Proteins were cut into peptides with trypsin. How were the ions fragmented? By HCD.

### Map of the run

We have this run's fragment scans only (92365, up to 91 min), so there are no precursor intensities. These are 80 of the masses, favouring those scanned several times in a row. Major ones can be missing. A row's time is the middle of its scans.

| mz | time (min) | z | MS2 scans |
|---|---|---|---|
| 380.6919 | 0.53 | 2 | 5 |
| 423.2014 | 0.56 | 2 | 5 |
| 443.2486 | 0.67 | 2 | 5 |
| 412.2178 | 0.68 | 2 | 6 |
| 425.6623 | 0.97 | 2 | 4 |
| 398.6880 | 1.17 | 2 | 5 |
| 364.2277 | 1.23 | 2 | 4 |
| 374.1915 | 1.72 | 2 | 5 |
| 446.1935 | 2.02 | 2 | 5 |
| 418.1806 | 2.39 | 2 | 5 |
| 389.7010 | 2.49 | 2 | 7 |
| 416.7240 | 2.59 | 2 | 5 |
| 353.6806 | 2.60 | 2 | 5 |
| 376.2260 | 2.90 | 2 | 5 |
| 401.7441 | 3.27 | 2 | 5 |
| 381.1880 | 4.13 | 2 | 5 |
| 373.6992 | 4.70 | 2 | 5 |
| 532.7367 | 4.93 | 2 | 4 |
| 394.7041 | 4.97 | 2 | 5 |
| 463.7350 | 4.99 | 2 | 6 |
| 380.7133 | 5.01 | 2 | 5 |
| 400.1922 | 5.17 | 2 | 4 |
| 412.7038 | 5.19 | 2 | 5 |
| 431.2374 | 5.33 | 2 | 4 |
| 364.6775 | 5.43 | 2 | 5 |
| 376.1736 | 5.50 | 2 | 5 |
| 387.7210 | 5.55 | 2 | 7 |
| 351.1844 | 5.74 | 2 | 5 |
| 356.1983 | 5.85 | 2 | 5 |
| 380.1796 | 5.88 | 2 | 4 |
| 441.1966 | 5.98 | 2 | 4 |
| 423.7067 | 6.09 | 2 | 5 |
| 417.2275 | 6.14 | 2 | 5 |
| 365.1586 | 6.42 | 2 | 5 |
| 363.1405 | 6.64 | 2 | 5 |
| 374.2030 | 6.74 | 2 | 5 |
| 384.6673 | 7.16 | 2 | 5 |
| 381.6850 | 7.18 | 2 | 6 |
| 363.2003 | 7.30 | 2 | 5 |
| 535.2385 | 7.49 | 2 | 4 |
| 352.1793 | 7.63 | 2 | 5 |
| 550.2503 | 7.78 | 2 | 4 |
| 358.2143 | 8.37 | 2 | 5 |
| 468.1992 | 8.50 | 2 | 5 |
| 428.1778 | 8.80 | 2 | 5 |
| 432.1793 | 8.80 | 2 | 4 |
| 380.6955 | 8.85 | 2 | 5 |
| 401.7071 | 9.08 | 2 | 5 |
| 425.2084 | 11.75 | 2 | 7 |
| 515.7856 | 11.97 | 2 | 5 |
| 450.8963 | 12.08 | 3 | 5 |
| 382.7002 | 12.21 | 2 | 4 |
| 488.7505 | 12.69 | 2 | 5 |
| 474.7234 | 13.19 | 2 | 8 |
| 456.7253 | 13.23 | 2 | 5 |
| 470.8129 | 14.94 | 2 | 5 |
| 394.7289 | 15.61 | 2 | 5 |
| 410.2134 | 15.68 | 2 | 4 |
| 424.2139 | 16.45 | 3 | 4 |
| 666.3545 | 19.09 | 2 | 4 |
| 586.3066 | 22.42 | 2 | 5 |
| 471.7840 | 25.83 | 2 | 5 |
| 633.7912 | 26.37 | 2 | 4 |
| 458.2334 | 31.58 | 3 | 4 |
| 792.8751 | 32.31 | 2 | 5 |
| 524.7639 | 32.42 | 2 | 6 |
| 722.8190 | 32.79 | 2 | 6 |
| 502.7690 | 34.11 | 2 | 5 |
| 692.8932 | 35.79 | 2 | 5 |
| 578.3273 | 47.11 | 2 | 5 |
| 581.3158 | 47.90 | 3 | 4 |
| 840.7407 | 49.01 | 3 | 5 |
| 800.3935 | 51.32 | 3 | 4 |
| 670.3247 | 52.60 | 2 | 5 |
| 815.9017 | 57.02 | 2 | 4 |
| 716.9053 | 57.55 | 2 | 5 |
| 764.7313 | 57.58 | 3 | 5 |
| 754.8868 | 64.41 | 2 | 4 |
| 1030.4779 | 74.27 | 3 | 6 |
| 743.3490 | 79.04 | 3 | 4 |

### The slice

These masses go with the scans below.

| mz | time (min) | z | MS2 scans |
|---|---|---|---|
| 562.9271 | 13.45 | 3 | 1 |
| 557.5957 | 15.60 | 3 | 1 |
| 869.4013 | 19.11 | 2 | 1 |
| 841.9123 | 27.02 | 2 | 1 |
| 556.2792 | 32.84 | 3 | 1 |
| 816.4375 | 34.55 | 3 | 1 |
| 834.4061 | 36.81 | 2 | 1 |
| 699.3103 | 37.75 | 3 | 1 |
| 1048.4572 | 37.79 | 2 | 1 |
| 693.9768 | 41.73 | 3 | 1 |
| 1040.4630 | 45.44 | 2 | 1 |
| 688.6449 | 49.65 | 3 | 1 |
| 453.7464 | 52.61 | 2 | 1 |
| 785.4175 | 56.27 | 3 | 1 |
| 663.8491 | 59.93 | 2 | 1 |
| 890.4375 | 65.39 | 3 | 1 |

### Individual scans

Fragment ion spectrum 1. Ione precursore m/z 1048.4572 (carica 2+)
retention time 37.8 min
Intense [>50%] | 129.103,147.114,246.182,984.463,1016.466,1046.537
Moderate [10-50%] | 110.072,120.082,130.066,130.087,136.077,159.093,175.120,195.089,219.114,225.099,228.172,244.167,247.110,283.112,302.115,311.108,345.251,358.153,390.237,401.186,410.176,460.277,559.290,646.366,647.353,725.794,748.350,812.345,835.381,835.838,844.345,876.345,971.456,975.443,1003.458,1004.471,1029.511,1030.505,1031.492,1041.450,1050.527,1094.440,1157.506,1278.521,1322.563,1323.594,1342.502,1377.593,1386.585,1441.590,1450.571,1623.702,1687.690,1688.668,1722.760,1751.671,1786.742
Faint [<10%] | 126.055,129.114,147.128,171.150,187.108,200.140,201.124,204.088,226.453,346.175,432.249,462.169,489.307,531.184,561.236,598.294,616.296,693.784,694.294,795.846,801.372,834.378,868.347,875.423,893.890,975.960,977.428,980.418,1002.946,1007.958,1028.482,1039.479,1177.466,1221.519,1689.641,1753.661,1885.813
Best match: M(+15.99)YVTM(+15.99)DRYENDWDVVK (99%)
Identified fragments: 129.103 = y1-18, 129.114 = imm. R, 130.087 = y1-17, 136.077 = imm. Y, 147.114 = y1, 159.093 = imm. W, 228.172 = y2-18, 246.182 = y2, 247.110 = b2-64, 283.112 = a2, 311.108 = b2, 345.251 = y3, 346.175 = b3-64, 401.186 = internal WDV, 410.176 = b3, 460.277 = y4, 531.184 = internal NDWD, 646.366 = y5, 725.794 = b11^2+, 875.423 = y7, 876.345 = b13^2+, 1004.471 = y8, 1016.466 = parent-64^2+, 1157.506 = b9-64, 1450.571 = b11, 1751.671 = b13, 1786.742 = b14-64, 1885.813 = b15-64

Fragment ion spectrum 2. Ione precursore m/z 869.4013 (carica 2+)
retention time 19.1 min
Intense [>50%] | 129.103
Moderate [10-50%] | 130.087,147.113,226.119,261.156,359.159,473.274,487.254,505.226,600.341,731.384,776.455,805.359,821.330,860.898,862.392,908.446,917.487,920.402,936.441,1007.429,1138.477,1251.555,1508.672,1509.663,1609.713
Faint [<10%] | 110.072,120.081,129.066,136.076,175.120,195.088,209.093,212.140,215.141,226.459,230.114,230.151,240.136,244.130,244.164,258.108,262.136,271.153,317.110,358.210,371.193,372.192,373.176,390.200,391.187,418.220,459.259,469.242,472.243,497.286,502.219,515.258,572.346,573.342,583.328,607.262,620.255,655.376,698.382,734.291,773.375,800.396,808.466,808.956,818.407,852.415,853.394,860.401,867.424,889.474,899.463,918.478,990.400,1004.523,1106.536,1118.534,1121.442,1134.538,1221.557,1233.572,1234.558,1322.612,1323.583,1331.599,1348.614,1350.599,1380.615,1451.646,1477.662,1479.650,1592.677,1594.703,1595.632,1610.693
Best match: KTGAEIMSVSNDDENK (99%)
Identified fragments: 129.066 = internal GA, 129.103 = y1-18, 130.087 = y1-17, 147.113 = y1, 212.140 = b2-18, 230.114 = internal TGA, 230.151 = b2, 244.130 = y2-17, 258.108 = internal GAE, 261.156 = y2, 317.110 = internal SND, 358.210 = b4, 359.159 = internal TGAE, 371.193 = internal GAEI, 372.192 = y3-18, 373.176 = y3-17, 390.200 = y3, 459.259 = a5, 469.242 = b5-18, 487.254 = b5, 505.226 = y4, 572.346 = a6, 600.341 = b6, 620.255 = y5, 731.384 = b7, 734.291 = y6, 800.396 = b8-18, 805.359 = y15^2+, 818.407 = b8, 821.330 = y7, 860.401 = parent-18^2+, 860.898 = parent-17^2+, 899.463 = b9-18, 917.487 = b9, 920.402 = y8, 990.400 = y9-17, 1004.523 = b10, 1007.429 = y9, 1121.442 = y10-17, 1138.477 = y10, 1233.572 = b12, 1251.555 = y11, 1331.599 = b13-17, 1348.614 = b13, 1380.615 = y12, 1451.646 = y13, 1477.662 = b14, 1508.672 = y14, 1509.663 = y14 isotope, 1592.677 = y15-17, 1609.713 = y15

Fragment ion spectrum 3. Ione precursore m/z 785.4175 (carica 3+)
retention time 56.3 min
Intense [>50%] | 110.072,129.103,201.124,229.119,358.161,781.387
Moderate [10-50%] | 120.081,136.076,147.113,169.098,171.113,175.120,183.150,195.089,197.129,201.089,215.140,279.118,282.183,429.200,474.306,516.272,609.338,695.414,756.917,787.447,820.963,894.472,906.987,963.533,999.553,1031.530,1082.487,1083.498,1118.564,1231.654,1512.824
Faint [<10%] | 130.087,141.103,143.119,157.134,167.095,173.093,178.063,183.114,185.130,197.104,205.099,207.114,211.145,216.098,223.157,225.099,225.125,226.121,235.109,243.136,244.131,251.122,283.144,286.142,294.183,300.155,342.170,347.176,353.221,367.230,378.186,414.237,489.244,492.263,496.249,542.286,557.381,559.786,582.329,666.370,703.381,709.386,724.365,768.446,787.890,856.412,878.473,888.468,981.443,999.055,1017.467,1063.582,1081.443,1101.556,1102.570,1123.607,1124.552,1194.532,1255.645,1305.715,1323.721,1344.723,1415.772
Best match: DIEALGDKPALISHIGDISYAR (99%)
Identified fragments: 110.072 = imm. H, 136.076 = imm. Y, 141.103 = internal PA-28, 143.119 = internal LG-28, 157.134 = internal AL-28, 169.098 = internal PA, 171.113 = internal LG, 173.093 = internal EA-28, 175.120 = y1, 185.130 = internal AL, 197.104 = internal SH-28, 201.089 = internal EA, 201.124 = a2, 207.114 = internal YA-28, 215.140 = internal IE-28, 225.099 = internal SH, 225.125 = internal IE-18, 229.119 = b2, 235.109 = internal YA, 243.136 = internal IE, 244.131 = internal DK, 282.183 = internal PAL, 286.142 = internal LGD, 358.161 = b3, 414.237 = internal LGDK, 429.200 = b4, 496.249 = y4, 516.272 = y9^2+, 542.286 = b5, 559.786 = y10^2+, 609.338 = y5, 666.370 = y19^3+, 709.386 = y20^3+, 724.365 = y6, 756.917 = y14^2+, 781.387 = y7, 820.963 = y15^2+, 878.473 = y16^2+, 894.472 = y8, 906.987 = y17^2+, 963.533 = y18^2+, 999.055 = y19^2+, 999.553 = y19^2+ isotope, 1031.530 = y9, 1118.564 = y10, 1123.607 = b11, 1231.654 = y11, 1305.715 = b13-18, 1323.721 = b13, 1344.723 = y12, 1415.772 = y13, 1512.824 = y14

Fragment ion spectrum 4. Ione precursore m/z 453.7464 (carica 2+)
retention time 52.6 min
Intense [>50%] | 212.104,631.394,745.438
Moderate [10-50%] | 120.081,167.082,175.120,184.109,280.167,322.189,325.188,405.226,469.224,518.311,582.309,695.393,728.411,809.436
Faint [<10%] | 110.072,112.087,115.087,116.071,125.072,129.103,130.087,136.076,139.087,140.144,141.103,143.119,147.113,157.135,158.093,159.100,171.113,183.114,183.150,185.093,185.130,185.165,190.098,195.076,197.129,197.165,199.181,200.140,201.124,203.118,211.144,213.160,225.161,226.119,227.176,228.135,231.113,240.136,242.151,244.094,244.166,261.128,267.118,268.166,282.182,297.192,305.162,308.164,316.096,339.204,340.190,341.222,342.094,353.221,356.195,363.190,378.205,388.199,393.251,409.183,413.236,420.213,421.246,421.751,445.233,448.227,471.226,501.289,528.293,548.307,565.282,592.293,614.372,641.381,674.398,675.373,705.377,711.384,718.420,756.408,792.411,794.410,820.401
Best match: no peptide assigned

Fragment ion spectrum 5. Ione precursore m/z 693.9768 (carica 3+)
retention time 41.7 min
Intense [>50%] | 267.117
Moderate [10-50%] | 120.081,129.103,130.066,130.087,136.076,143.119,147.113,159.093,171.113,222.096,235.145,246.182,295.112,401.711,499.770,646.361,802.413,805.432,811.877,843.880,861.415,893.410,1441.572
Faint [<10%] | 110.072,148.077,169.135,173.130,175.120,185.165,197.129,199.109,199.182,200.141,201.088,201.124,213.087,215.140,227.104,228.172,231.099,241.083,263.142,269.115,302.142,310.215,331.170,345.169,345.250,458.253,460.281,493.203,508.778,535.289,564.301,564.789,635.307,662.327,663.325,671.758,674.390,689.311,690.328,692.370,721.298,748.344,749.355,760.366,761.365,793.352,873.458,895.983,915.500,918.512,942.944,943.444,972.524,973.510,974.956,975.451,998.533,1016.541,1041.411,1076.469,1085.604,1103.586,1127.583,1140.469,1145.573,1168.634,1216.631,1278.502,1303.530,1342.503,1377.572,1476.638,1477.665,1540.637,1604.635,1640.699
Compared with scan 1, the neutral mass is about 15.99 Da lighter. Recurring here: scan 1's y1, y2, y3, y4 and y5. Moved by the same mass: scan 1's b2 to 295.112.
Best match: MYVTM(+15.99)DRYENDWDVVK (99%)
Identified fragments: 129.103 = y1-18, 130.087 = y1-17, 136.076 = imm. Y, 147.113 = y1, 159.093 = imm. W, 173.130 = y3^2+, 228.172 = y2-18, 246.182 = y2, 267.117 = a2, 295.112 = b2, 345.250 = y3, 460.281 = y4, 646.361 = y5, 662.327 = y10^2+, 793.352 = y12^2+, 811.877 = y13-64^2+, 843.880 = y13^2+, 861.415 = y14-64^2+, 893.410 = y14^2+, 942.944 = y15-64^2+, 943.444 = y15-64^2+ isotope, 974.956 = y15^2+, 975.451 = y15^2+ isotope, 1076.469 = b8

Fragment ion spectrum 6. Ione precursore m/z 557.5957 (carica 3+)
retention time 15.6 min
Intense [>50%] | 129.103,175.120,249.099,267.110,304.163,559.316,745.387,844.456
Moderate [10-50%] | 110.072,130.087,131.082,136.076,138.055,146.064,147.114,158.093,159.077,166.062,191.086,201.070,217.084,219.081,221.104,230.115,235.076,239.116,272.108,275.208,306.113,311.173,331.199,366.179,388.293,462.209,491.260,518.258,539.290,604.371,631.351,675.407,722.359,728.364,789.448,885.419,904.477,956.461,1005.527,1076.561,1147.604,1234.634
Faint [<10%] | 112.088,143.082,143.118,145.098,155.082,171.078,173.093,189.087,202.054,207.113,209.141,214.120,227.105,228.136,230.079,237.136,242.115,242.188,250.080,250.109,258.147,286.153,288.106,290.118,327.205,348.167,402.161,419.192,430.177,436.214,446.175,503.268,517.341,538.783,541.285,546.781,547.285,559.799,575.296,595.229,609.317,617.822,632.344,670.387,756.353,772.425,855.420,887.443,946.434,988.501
Best match: MSAMSSATDNASELKK (99%)
Identified fragments: 129.103 = y1-18, 130.087 = y1-17, 147.114 = y1, 191.086 = a2, 201.070 = b2-18, 219.081 = b2, 272.108 = b3-18, 275.208 = y2, 290.118 = b3, 306.113 = internal MSS, 388.293 = y3, 402.161 = internal ATDN, 503.268 = y9^2+, 517.341 = y4, 538.783 = y10^2+, 595.229 = b6, 604.371 = y5, 675.407 = y6, 772.425 = y7-17, 789.448 = y7, 887.443 = y8-17, 904.477 = y8, 988.501 = y9-17, 1005.527 = y9, 1076.561 = y10

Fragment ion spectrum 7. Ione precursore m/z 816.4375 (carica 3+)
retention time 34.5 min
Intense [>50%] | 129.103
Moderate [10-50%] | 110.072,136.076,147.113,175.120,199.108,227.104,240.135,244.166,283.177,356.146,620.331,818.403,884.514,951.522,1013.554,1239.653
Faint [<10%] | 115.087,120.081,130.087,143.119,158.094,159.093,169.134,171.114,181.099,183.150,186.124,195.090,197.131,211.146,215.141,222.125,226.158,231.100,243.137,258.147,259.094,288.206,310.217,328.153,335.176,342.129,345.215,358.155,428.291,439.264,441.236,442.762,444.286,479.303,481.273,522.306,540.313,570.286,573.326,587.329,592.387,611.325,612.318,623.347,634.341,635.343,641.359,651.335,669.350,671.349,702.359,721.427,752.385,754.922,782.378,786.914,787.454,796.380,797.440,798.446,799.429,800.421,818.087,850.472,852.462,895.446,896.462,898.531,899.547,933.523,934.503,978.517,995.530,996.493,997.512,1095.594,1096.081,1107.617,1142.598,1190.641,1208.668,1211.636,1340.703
Best match: EKPGKPVIEETPEEPTLEVTPK (99%)
Identified fragments: 129.103 = y1-18, 130.087 = y1-17, 147.113 = y1, 226.158 = y2-18, 240.135 = b2-18, 244.166 = y2, 258.147 = b2, 283.177 = internal KPG, 310.217 = internal PVI, 328.153 = internal ETP, 345.215 = y3, 356.146 = internal PEE, 441.236 = internal EPTL, 442.762 = y8^2+, 444.286 = y4, 479.303 = internal PGKPV, 481.273 = b9-17^2+, 522.306 = b5-18, 540.313 = b5, 573.326 = y5, 592.387 = internal PGKPVI, 611.325 = y11-18^2+, 620.331 = y11^2+, 641.359 = internal PTLEVT, 669.350 = internal PVIEET, 787.454 = y7, 884.514 = y8, 995.530 = y9-18, 1013.554 = y9, 1095.594 = y20^2+, 1107.617 = b10, 1142.598 = y10, 1190.641 = b11-18, 1208.668 = b11, 1239.653 = y11, 1340.703 = y12

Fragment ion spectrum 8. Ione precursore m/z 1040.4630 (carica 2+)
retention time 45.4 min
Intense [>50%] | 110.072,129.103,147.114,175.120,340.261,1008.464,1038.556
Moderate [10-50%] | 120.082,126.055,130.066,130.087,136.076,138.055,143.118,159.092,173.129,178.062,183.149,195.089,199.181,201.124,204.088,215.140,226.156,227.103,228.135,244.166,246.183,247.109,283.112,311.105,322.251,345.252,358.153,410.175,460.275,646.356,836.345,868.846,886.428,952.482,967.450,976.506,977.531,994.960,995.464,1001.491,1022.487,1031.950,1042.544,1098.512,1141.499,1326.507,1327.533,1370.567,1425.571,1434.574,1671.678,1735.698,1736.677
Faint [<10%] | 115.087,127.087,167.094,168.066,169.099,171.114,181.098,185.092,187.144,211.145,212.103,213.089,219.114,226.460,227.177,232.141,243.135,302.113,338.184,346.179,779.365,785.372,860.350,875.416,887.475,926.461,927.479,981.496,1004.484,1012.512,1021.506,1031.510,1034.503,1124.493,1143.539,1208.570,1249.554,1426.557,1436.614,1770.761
The same neutral mass as scan 5, in a different charge state, but 4 min later. A modification may sit on another residue here, which would move the fragments between the two sites. Shared peaks include that scan's y1, y2, y3, y4 and y5.
Best match: M(+15.99)YVTMDRYENDWDVVK (99%)
Identified fragments: 129.103 = y1-18, 130.087 = y1-17, 136.076 = imm. Y, 147.114 = y1, 159.092 = imm. W, 246.183 = y2, 247.109 = b2-64, 283.112 = a2, 311.105 = b2, 345.252 = y3, 346.179 = b3-64, 410.175 = b3, 460.275 = y4, 646.356 = y5, 785.372 = y12^2+, 875.416 = y7, 1004.484 = y8, 1008.464 = parent-64^2+, 1031.950 = parent-17^2+, 1141.499 = b9-64, 1370.567 = b11-64, 1434.574 = b11, 1671.678 = b13-64, 1735.698 = b13, 1770.761 = b14-64

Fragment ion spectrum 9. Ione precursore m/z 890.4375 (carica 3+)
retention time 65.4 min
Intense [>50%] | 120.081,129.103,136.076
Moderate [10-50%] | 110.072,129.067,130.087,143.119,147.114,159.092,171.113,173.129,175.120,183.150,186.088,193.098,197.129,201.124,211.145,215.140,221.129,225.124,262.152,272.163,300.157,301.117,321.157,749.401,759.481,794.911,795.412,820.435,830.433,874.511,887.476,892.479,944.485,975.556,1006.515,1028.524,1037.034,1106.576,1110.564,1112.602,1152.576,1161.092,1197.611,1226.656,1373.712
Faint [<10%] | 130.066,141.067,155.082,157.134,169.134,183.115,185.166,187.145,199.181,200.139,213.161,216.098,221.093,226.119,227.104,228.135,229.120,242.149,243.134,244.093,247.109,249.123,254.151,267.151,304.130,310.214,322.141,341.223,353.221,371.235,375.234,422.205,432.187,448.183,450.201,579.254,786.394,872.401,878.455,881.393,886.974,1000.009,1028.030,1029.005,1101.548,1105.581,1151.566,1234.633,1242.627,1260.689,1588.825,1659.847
Best match: GAGYTFGQDIASQFNHTN(+0.98)GLTLISR (99%)
Identified fragments: 110.072 = imm. H, 120.081 = imm. F, 129.067 = b2, 136.076 = imm. Y, 143.119 = internal GL-28, 171.113 = internal GL, 173.129 = internal IS-28, 175.120 = y1, 183.115 = internal IS-18, 186.088 = b3, 187.145 = internal LT-28, 193.098 = internal GY-28, 197.129 = internal LT-18, 201.124 = internal IS, 215.140 = internal LT, 216.098 = internal SQ, 221.093 = internal GY, 221.129 = internal TF-28, 229.120 = internal DI, 244.093 = internal QD, 249.123 = internal TF, 254.151 = internal IAS-18, 262.152 = y2, 272.163 = internal IAS, 300.157 = internal DIA, 301.117 = internal GQD, 304.130 = internal GYT-18, 322.141 = internal GYT, 371.235 = y7-18^2+, 375.234 = y3, 422.205 = a5, 432.187 = b5-18, 448.183 = internal FGQD, 450.201 = b5, 579.254 = b6-18, 759.481 = y7, 786.394 = y14-17^2+, 794.911 = y14^2+, 795.412 = y14^2+ isotope, 830.433 = y15^2+, 874.511 = y8, 878.455 = y16-17^2+, 886.974 = y16^2+, 887.476 = y16^2+ isotope, 944.485 = y17^2+, 975.556 = y9, 1000.009 = y18-17^2+, 1028.030 = y19-18^2+, 1028.524 = y19-17^2+, 1037.034 = y19^2+, 1101.548 = y20-18^2+, 1110.564 = y20^2+, 1112.602 = y10, 1152.576 = y21-17^2+, 1161.092 = y21^2+, 1226.656 = y11, 1242.627 = y22^2+, 1373.712 = y12, 1588.825 = y14, 1659.847 = y15

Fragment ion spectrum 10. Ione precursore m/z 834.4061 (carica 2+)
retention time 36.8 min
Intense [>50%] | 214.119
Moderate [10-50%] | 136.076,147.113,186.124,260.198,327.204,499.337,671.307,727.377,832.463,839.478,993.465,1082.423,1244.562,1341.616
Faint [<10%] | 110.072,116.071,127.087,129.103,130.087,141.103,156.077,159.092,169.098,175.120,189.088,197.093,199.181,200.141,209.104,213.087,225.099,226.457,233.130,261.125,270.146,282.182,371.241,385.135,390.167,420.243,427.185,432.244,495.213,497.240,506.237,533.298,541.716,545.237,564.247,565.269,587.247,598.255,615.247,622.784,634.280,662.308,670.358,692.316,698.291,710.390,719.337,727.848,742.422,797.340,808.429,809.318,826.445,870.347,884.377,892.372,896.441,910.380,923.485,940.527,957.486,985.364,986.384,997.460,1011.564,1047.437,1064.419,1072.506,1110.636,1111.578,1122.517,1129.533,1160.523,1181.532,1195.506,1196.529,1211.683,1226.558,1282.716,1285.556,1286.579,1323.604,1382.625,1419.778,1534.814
Best match: VNLPN(+0.98)GDMVGHTGDIK (99%)
Identified fragments: 110.072 = imm. H, 129.103 = y1-18, 130.087 = y1-17, 147.113 = y1, 186.124 = a2, 197.093 = b2-17, 213.087 = internal PN(+0.98), 214.119 = b2, 260.198 = y2, 327.204 = b3, 385.135 = internal PN(+0.98)GD, 432.244 = y4, 533.298 = y5, 565.269 = y11^2+, 615.247 = internal PN(+0.98)GDMV, 622.784 = y12^2+, 662.308 = y13-18^2+, 670.358 = y6, 671.307 = y13^2+, 719.337 = y14-17^2+, 727.377 = y7, 727.848 = y14^2+, 808.429 = y8-18, 826.445 = y8, 957.486 = y9, 1072.506 = y10, 1129.533 = y11, 1226.558 = y12-18, 1244.562 = y12, 1323.604 = y13-18, 1341.616 = y13

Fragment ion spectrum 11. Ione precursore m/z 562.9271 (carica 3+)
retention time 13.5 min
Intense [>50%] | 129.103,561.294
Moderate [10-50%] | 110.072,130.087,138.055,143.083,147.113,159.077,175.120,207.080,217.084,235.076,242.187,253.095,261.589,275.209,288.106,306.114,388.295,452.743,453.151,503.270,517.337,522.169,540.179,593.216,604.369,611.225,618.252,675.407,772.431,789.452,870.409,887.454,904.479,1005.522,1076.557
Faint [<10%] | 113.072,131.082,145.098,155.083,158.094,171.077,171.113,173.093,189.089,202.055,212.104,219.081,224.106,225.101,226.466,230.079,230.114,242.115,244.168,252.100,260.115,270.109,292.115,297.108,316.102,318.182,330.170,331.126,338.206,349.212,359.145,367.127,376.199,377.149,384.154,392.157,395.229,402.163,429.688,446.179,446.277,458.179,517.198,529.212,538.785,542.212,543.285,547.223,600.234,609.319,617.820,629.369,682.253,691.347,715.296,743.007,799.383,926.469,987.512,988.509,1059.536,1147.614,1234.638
Compared with scan 6, this peptide measures about 15.99 Da heavier. The peaks in common include that scan's y5, y6, y7, y8, y9, y9^2+, y10 and y10^2+. Shifted by that mass: that scan's b2 to 235.076, b3 to 306.114, b6 to 611.225.
Best match: M(+15.99)SAMSSATDNASELKK (99%)
Identified fragments: 129.103 = y1-18, 130.087 = y1-17, 131.082 = internal SA-28, 145.098 = internal AT-28, 147.113 = y1, 155.083 = internal AT-18, 159.077 = internal SA, 171.077 = b2-64, 173.093 = internal AT, 189.089 = internal TD-28, 207.080 = a2, 217.084 = internal TD, 219.081 = internal MS, 230.079 = internal DN, 235.076 = b2, 242.115 = b3-64, 242.187 = internal LK, 275.209 = y2, 288.106 = b3-18, 306.114 = b3, 330.170 = internal SEL, 331.126 = internal TDN, 338.206 = y6^2+, 377.149 = internal SAMS, 388.295 = y3, 395.229 = y7^2+, 402.163 = internal ATDN, 452.743 = y8^2+, 503.270 = y9^2+, 517.337 = y4, 538.785 = y10^2+, 547.223 = b6-64, 604.369 = y5, 611.225 = b6, 675.407 = y6, 682.253 = b7, 772.431 = y7-17, 789.452 = y7, 887.454 = y8-17, 904.479 = y8, 987.512 = y9-18, 988.509 = y9-17, 1005.522 = y9, 1059.536 = y10-17, 1076.557 = y10

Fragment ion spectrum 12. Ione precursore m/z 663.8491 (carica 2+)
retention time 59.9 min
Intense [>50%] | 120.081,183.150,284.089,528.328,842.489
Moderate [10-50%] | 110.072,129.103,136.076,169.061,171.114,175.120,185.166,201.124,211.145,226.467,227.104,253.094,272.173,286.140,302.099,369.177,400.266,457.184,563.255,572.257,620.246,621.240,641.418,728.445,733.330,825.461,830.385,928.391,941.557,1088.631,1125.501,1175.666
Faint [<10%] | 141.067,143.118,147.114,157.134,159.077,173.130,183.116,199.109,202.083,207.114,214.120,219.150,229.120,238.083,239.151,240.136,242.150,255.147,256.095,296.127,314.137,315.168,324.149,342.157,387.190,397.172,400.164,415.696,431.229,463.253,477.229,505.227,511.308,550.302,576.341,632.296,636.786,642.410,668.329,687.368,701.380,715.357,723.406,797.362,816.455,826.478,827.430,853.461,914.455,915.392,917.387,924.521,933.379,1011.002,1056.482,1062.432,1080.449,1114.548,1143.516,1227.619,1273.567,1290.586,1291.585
Best match: VLDEFFLSTAGK (90%)
Identified fragments: 120.081 = imm. F, 129.103 = y1-18, 147.114 = y1, 185.166 = a2, 463.253 = y5, 576.341 = y6, 723.406 = y7, 1114.548 = y10

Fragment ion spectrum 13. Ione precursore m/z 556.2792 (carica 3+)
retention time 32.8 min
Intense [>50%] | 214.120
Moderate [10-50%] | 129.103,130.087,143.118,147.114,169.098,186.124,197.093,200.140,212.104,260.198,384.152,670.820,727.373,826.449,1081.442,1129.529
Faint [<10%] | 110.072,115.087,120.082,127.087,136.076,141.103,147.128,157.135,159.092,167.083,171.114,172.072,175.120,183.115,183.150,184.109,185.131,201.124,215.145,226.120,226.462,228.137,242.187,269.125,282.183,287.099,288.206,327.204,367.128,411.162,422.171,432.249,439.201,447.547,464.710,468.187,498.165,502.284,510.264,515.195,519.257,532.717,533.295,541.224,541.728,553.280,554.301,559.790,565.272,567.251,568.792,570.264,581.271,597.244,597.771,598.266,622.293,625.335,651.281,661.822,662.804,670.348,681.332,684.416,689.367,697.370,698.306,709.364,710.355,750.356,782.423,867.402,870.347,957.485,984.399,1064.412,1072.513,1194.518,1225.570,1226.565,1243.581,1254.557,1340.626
Against scan 10, the neutral mass is about 0.98 Da lighter. Shared peaks include scan 10's y5, y6, y7, y8, y9, y10, y11 and y11^2+. Moved by the same mass, divided by the ion's charge: that scan's y12 to 1243.581, y12^2+ to 622.293, y13 to 1340.626, y13^2+ to 670.820.
Best match: VNLPNGDMVGHTGDIK (99%)
Identified fragments: 110.072 = imm. H, 129.103 = y1-18, 130.087 = y1-17, 147.114 = y1, 172.072 = internal NG, 184.109 = internal PN-28, 186.124 = a2, 197.093 = b2-17, 200.140 = internal NL-28, 212.104 = internal PN, 214.120 = b2, 228.137 = internal NL, 242.187 = y2-18, 260.198 = y2, 269.125 = internal PNG, 287.099 = internal NGD, 327.204 = b3, 384.152 = internal PNGD, 411.162 = internal HTGD, 432.249 = y4, 447.547 = y13^3+, 515.195 = internal PNGDM, 533.295 = y5, 565.272 = y11^2+, 622.293 = y12^2+, 670.348 = y6, 670.820 = y13^2+, 709.364 = y7-18, 710.355 = b7, 727.373 = y7, 826.449 = y8, 957.485 = y9, 1072.513 = y10, 1129.529 = y11, 1225.570 = y12-18, 1226.565 = y12-18 isotope, 1243.581 = y12, 1340.626 = y13

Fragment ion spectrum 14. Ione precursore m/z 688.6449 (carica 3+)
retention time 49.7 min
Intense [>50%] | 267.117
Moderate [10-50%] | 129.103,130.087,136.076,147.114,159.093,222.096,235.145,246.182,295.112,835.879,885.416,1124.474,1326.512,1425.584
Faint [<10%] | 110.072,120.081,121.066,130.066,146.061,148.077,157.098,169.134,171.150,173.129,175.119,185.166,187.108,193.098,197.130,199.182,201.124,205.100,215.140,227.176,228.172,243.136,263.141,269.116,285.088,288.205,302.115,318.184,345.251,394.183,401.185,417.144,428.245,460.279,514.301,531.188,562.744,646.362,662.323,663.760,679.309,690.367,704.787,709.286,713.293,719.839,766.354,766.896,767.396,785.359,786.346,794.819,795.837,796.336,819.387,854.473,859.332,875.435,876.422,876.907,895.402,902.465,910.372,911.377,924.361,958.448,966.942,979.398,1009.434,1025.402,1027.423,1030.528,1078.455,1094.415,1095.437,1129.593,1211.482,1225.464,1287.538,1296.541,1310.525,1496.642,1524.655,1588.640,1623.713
Compared with scan 5, the neutral mass is about 16.00 Da lighter. Recurring here: that scan's b2, y1, y2, y3, y3^2+, y4, y5 and y10^2+. Moved by the same mass, divided by the ion's charge: scan 5's y12^2+ to 785.359, y13^2+ to 835.879, y14^2+ to 885.416, y15^2+ to 966.942.
Best match: MYVTMDRYENDWDVVK (99%)
Identified fragments: 129.103 = y1-18, 130.087 = y1-17, 136.076 = imm. Y, 147.114 = y1, 159.093 = imm. W, 173.129 = y3^2+, 201.124 = internal VT, 228.172 = y2-18, 235.145 = internal YV-28, 246.182 = y2, 263.141 = internal YV, 267.117 = a2, 295.112 = b2, 302.115 = internal DW, 345.251 = y3, 394.183 = b3, 401.185 = internal WDV, 417.144 = internal DWD, 460.279 = y4, 531.188 = internal NDWD, 646.362 = y5, 662.323 = y10^2+, 719.839 = y11^2+, 785.359 = y12^2+, 835.879 = y13^2+, 875.435 = y7, 876.907 = y14-17^2+, 885.416 = y14^2+, 966.942 = y15^2+

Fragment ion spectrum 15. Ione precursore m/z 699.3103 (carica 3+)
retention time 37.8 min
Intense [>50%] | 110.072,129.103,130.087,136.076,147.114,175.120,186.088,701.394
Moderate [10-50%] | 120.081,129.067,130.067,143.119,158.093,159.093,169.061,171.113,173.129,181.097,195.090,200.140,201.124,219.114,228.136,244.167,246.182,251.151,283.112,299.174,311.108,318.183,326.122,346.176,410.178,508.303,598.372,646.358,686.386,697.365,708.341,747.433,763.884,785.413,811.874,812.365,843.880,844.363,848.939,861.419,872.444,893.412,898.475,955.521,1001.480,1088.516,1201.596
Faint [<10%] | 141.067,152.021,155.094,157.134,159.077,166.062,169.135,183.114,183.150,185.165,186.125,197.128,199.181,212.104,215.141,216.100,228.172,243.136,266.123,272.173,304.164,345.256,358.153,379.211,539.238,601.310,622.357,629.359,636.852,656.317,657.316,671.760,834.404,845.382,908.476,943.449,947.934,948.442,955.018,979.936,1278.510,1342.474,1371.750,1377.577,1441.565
Same neutral mass as scan 1, at another charge and at about the same time. The peaks in common include scan 1's b2, b3, y1, y2 and y5.
Best match: M(+15.99)YVTM(+15.99)DRYENDWDVVK (90%)
Identified fragments: 129.103 = y1-18, 130.087 = y1-17, 136.076 = imm. Y, 147.114 = y1, 159.093 = imm. W, 173.129 = y3^2+, 228.172 = y2-18, 246.182 = y2, 283.112 = a2, 311.108 = b2, 346.176 = b3-64, 410.178 = b3, 646.358 = y5, 811.874 = y13-64^2+, 843.880 = y13^2+, 861.419 = y14-64^2+, 893.412 = y14^2+

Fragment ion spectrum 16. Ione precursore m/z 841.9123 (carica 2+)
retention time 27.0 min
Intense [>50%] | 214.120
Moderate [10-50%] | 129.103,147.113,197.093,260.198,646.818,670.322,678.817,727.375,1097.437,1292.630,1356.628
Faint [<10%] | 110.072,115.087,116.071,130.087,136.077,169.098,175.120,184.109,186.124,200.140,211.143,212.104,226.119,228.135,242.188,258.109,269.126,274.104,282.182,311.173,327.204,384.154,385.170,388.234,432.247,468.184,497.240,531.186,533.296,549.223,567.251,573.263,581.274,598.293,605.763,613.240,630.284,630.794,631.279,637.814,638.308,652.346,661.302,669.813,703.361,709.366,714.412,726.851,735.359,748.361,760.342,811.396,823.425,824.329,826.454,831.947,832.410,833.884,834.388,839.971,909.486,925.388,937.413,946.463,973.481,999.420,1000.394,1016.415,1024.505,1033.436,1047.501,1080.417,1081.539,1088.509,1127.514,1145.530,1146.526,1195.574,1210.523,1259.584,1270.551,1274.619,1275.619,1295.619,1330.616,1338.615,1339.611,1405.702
Against scan 13, this peptide measures about 15.99 Da heavier. The peaks in common include scan 13's b2, b3, y1, y2, y4, y5 and y7. Shifted by that mass, divided by the ion's charge: scan 13's y9 to 973.481, y10 to 1088.509, y11 to 1145.530, y12 to 1259.584, y12^2+ to 630.284.
Best match: VNLPNGDM(+15.99)VGHTGDIK (99%)
Identified fragments: 110.072 = imm. H, 129.103 = y1-18, 130.087 = y1-17, 147.113 = y1, 184.109 = internal PN-28, 186.124 = a2, 197.093 = b2-17, 200.140 = internal NL-28, 211.143 = internal LP, 212.104 = internal PN, 214.120 = b2, 228.135 = internal NL, 242.188 = y2-18, 260.198 = y2, 269.126 = internal PNG, 274.104 = internal TGD, 327.204 = b3, 384.154 = internal PNGD, 432.247 = y4, 531.186 = internal PNGDM(+15.99), 533.296 = y5, 598.293 = y12-64^2+, 630.284 = y12^2+, 646.818 = y13-64^2+, 652.346 = y6-18, 669.813 = y13-18^2+, 678.817 = y13^2+, 703.361 = y14-64^2+, 709.366 = y7-18, 726.851 = y14-17^2+, 727.375 = y7, 735.359 = y14^2+, 760.342 = b15-17^2+, 909.486 = y9-64, 973.481 = y9, 1024.505 = y10-64, 1081.539 = y11-64, 1088.509 = y10, 1127.514 = y11-18, 1145.530 = y11, 1146.526 = y11 isotope, 1195.574 = y12-64, 1259.584 = y12, 1292.630 = y13-64, 1338.615 = y13-18, 1339.611 = y13-17, 1356.628 = y13

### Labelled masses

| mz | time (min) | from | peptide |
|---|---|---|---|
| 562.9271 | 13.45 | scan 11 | M(+15.99)SAMSSATDNASELKK |
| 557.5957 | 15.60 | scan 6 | MSAMSSATDNASELKK |
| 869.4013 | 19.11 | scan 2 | KTGAEIMSVSNDDENK |
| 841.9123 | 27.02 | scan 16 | VNLPNGDM(+15.99)VGHTGDIK |
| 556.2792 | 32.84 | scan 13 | VNLPNGDMVGHTGDIK |
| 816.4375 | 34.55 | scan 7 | EKPGKPVIEETPEEPTLEVTPK |
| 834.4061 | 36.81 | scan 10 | VNLPN(+0.98)GDMVGHTGDIK |
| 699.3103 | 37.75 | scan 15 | M(+15.99)YVTM(+15.99)DRYENDWDVVK |
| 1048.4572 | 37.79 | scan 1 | M(+15.99)YVTM(+15.99)DRYENDWDVVK |
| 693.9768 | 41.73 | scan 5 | MYVTM(+15.99)DRYENDWDVVK |
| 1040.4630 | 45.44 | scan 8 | M(+15.99)YVTMDRYENDWDVVK |
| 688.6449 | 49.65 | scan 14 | MYVTMDRYENDWDVVK |
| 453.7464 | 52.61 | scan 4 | no label |
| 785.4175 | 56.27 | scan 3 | DIEALGDKPALISHIGDISYAR |
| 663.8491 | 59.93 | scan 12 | VLDEFFLSTAGK |
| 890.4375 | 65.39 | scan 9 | GAGYTFGQDIASQFNHTN(+0.98)GLTLISR |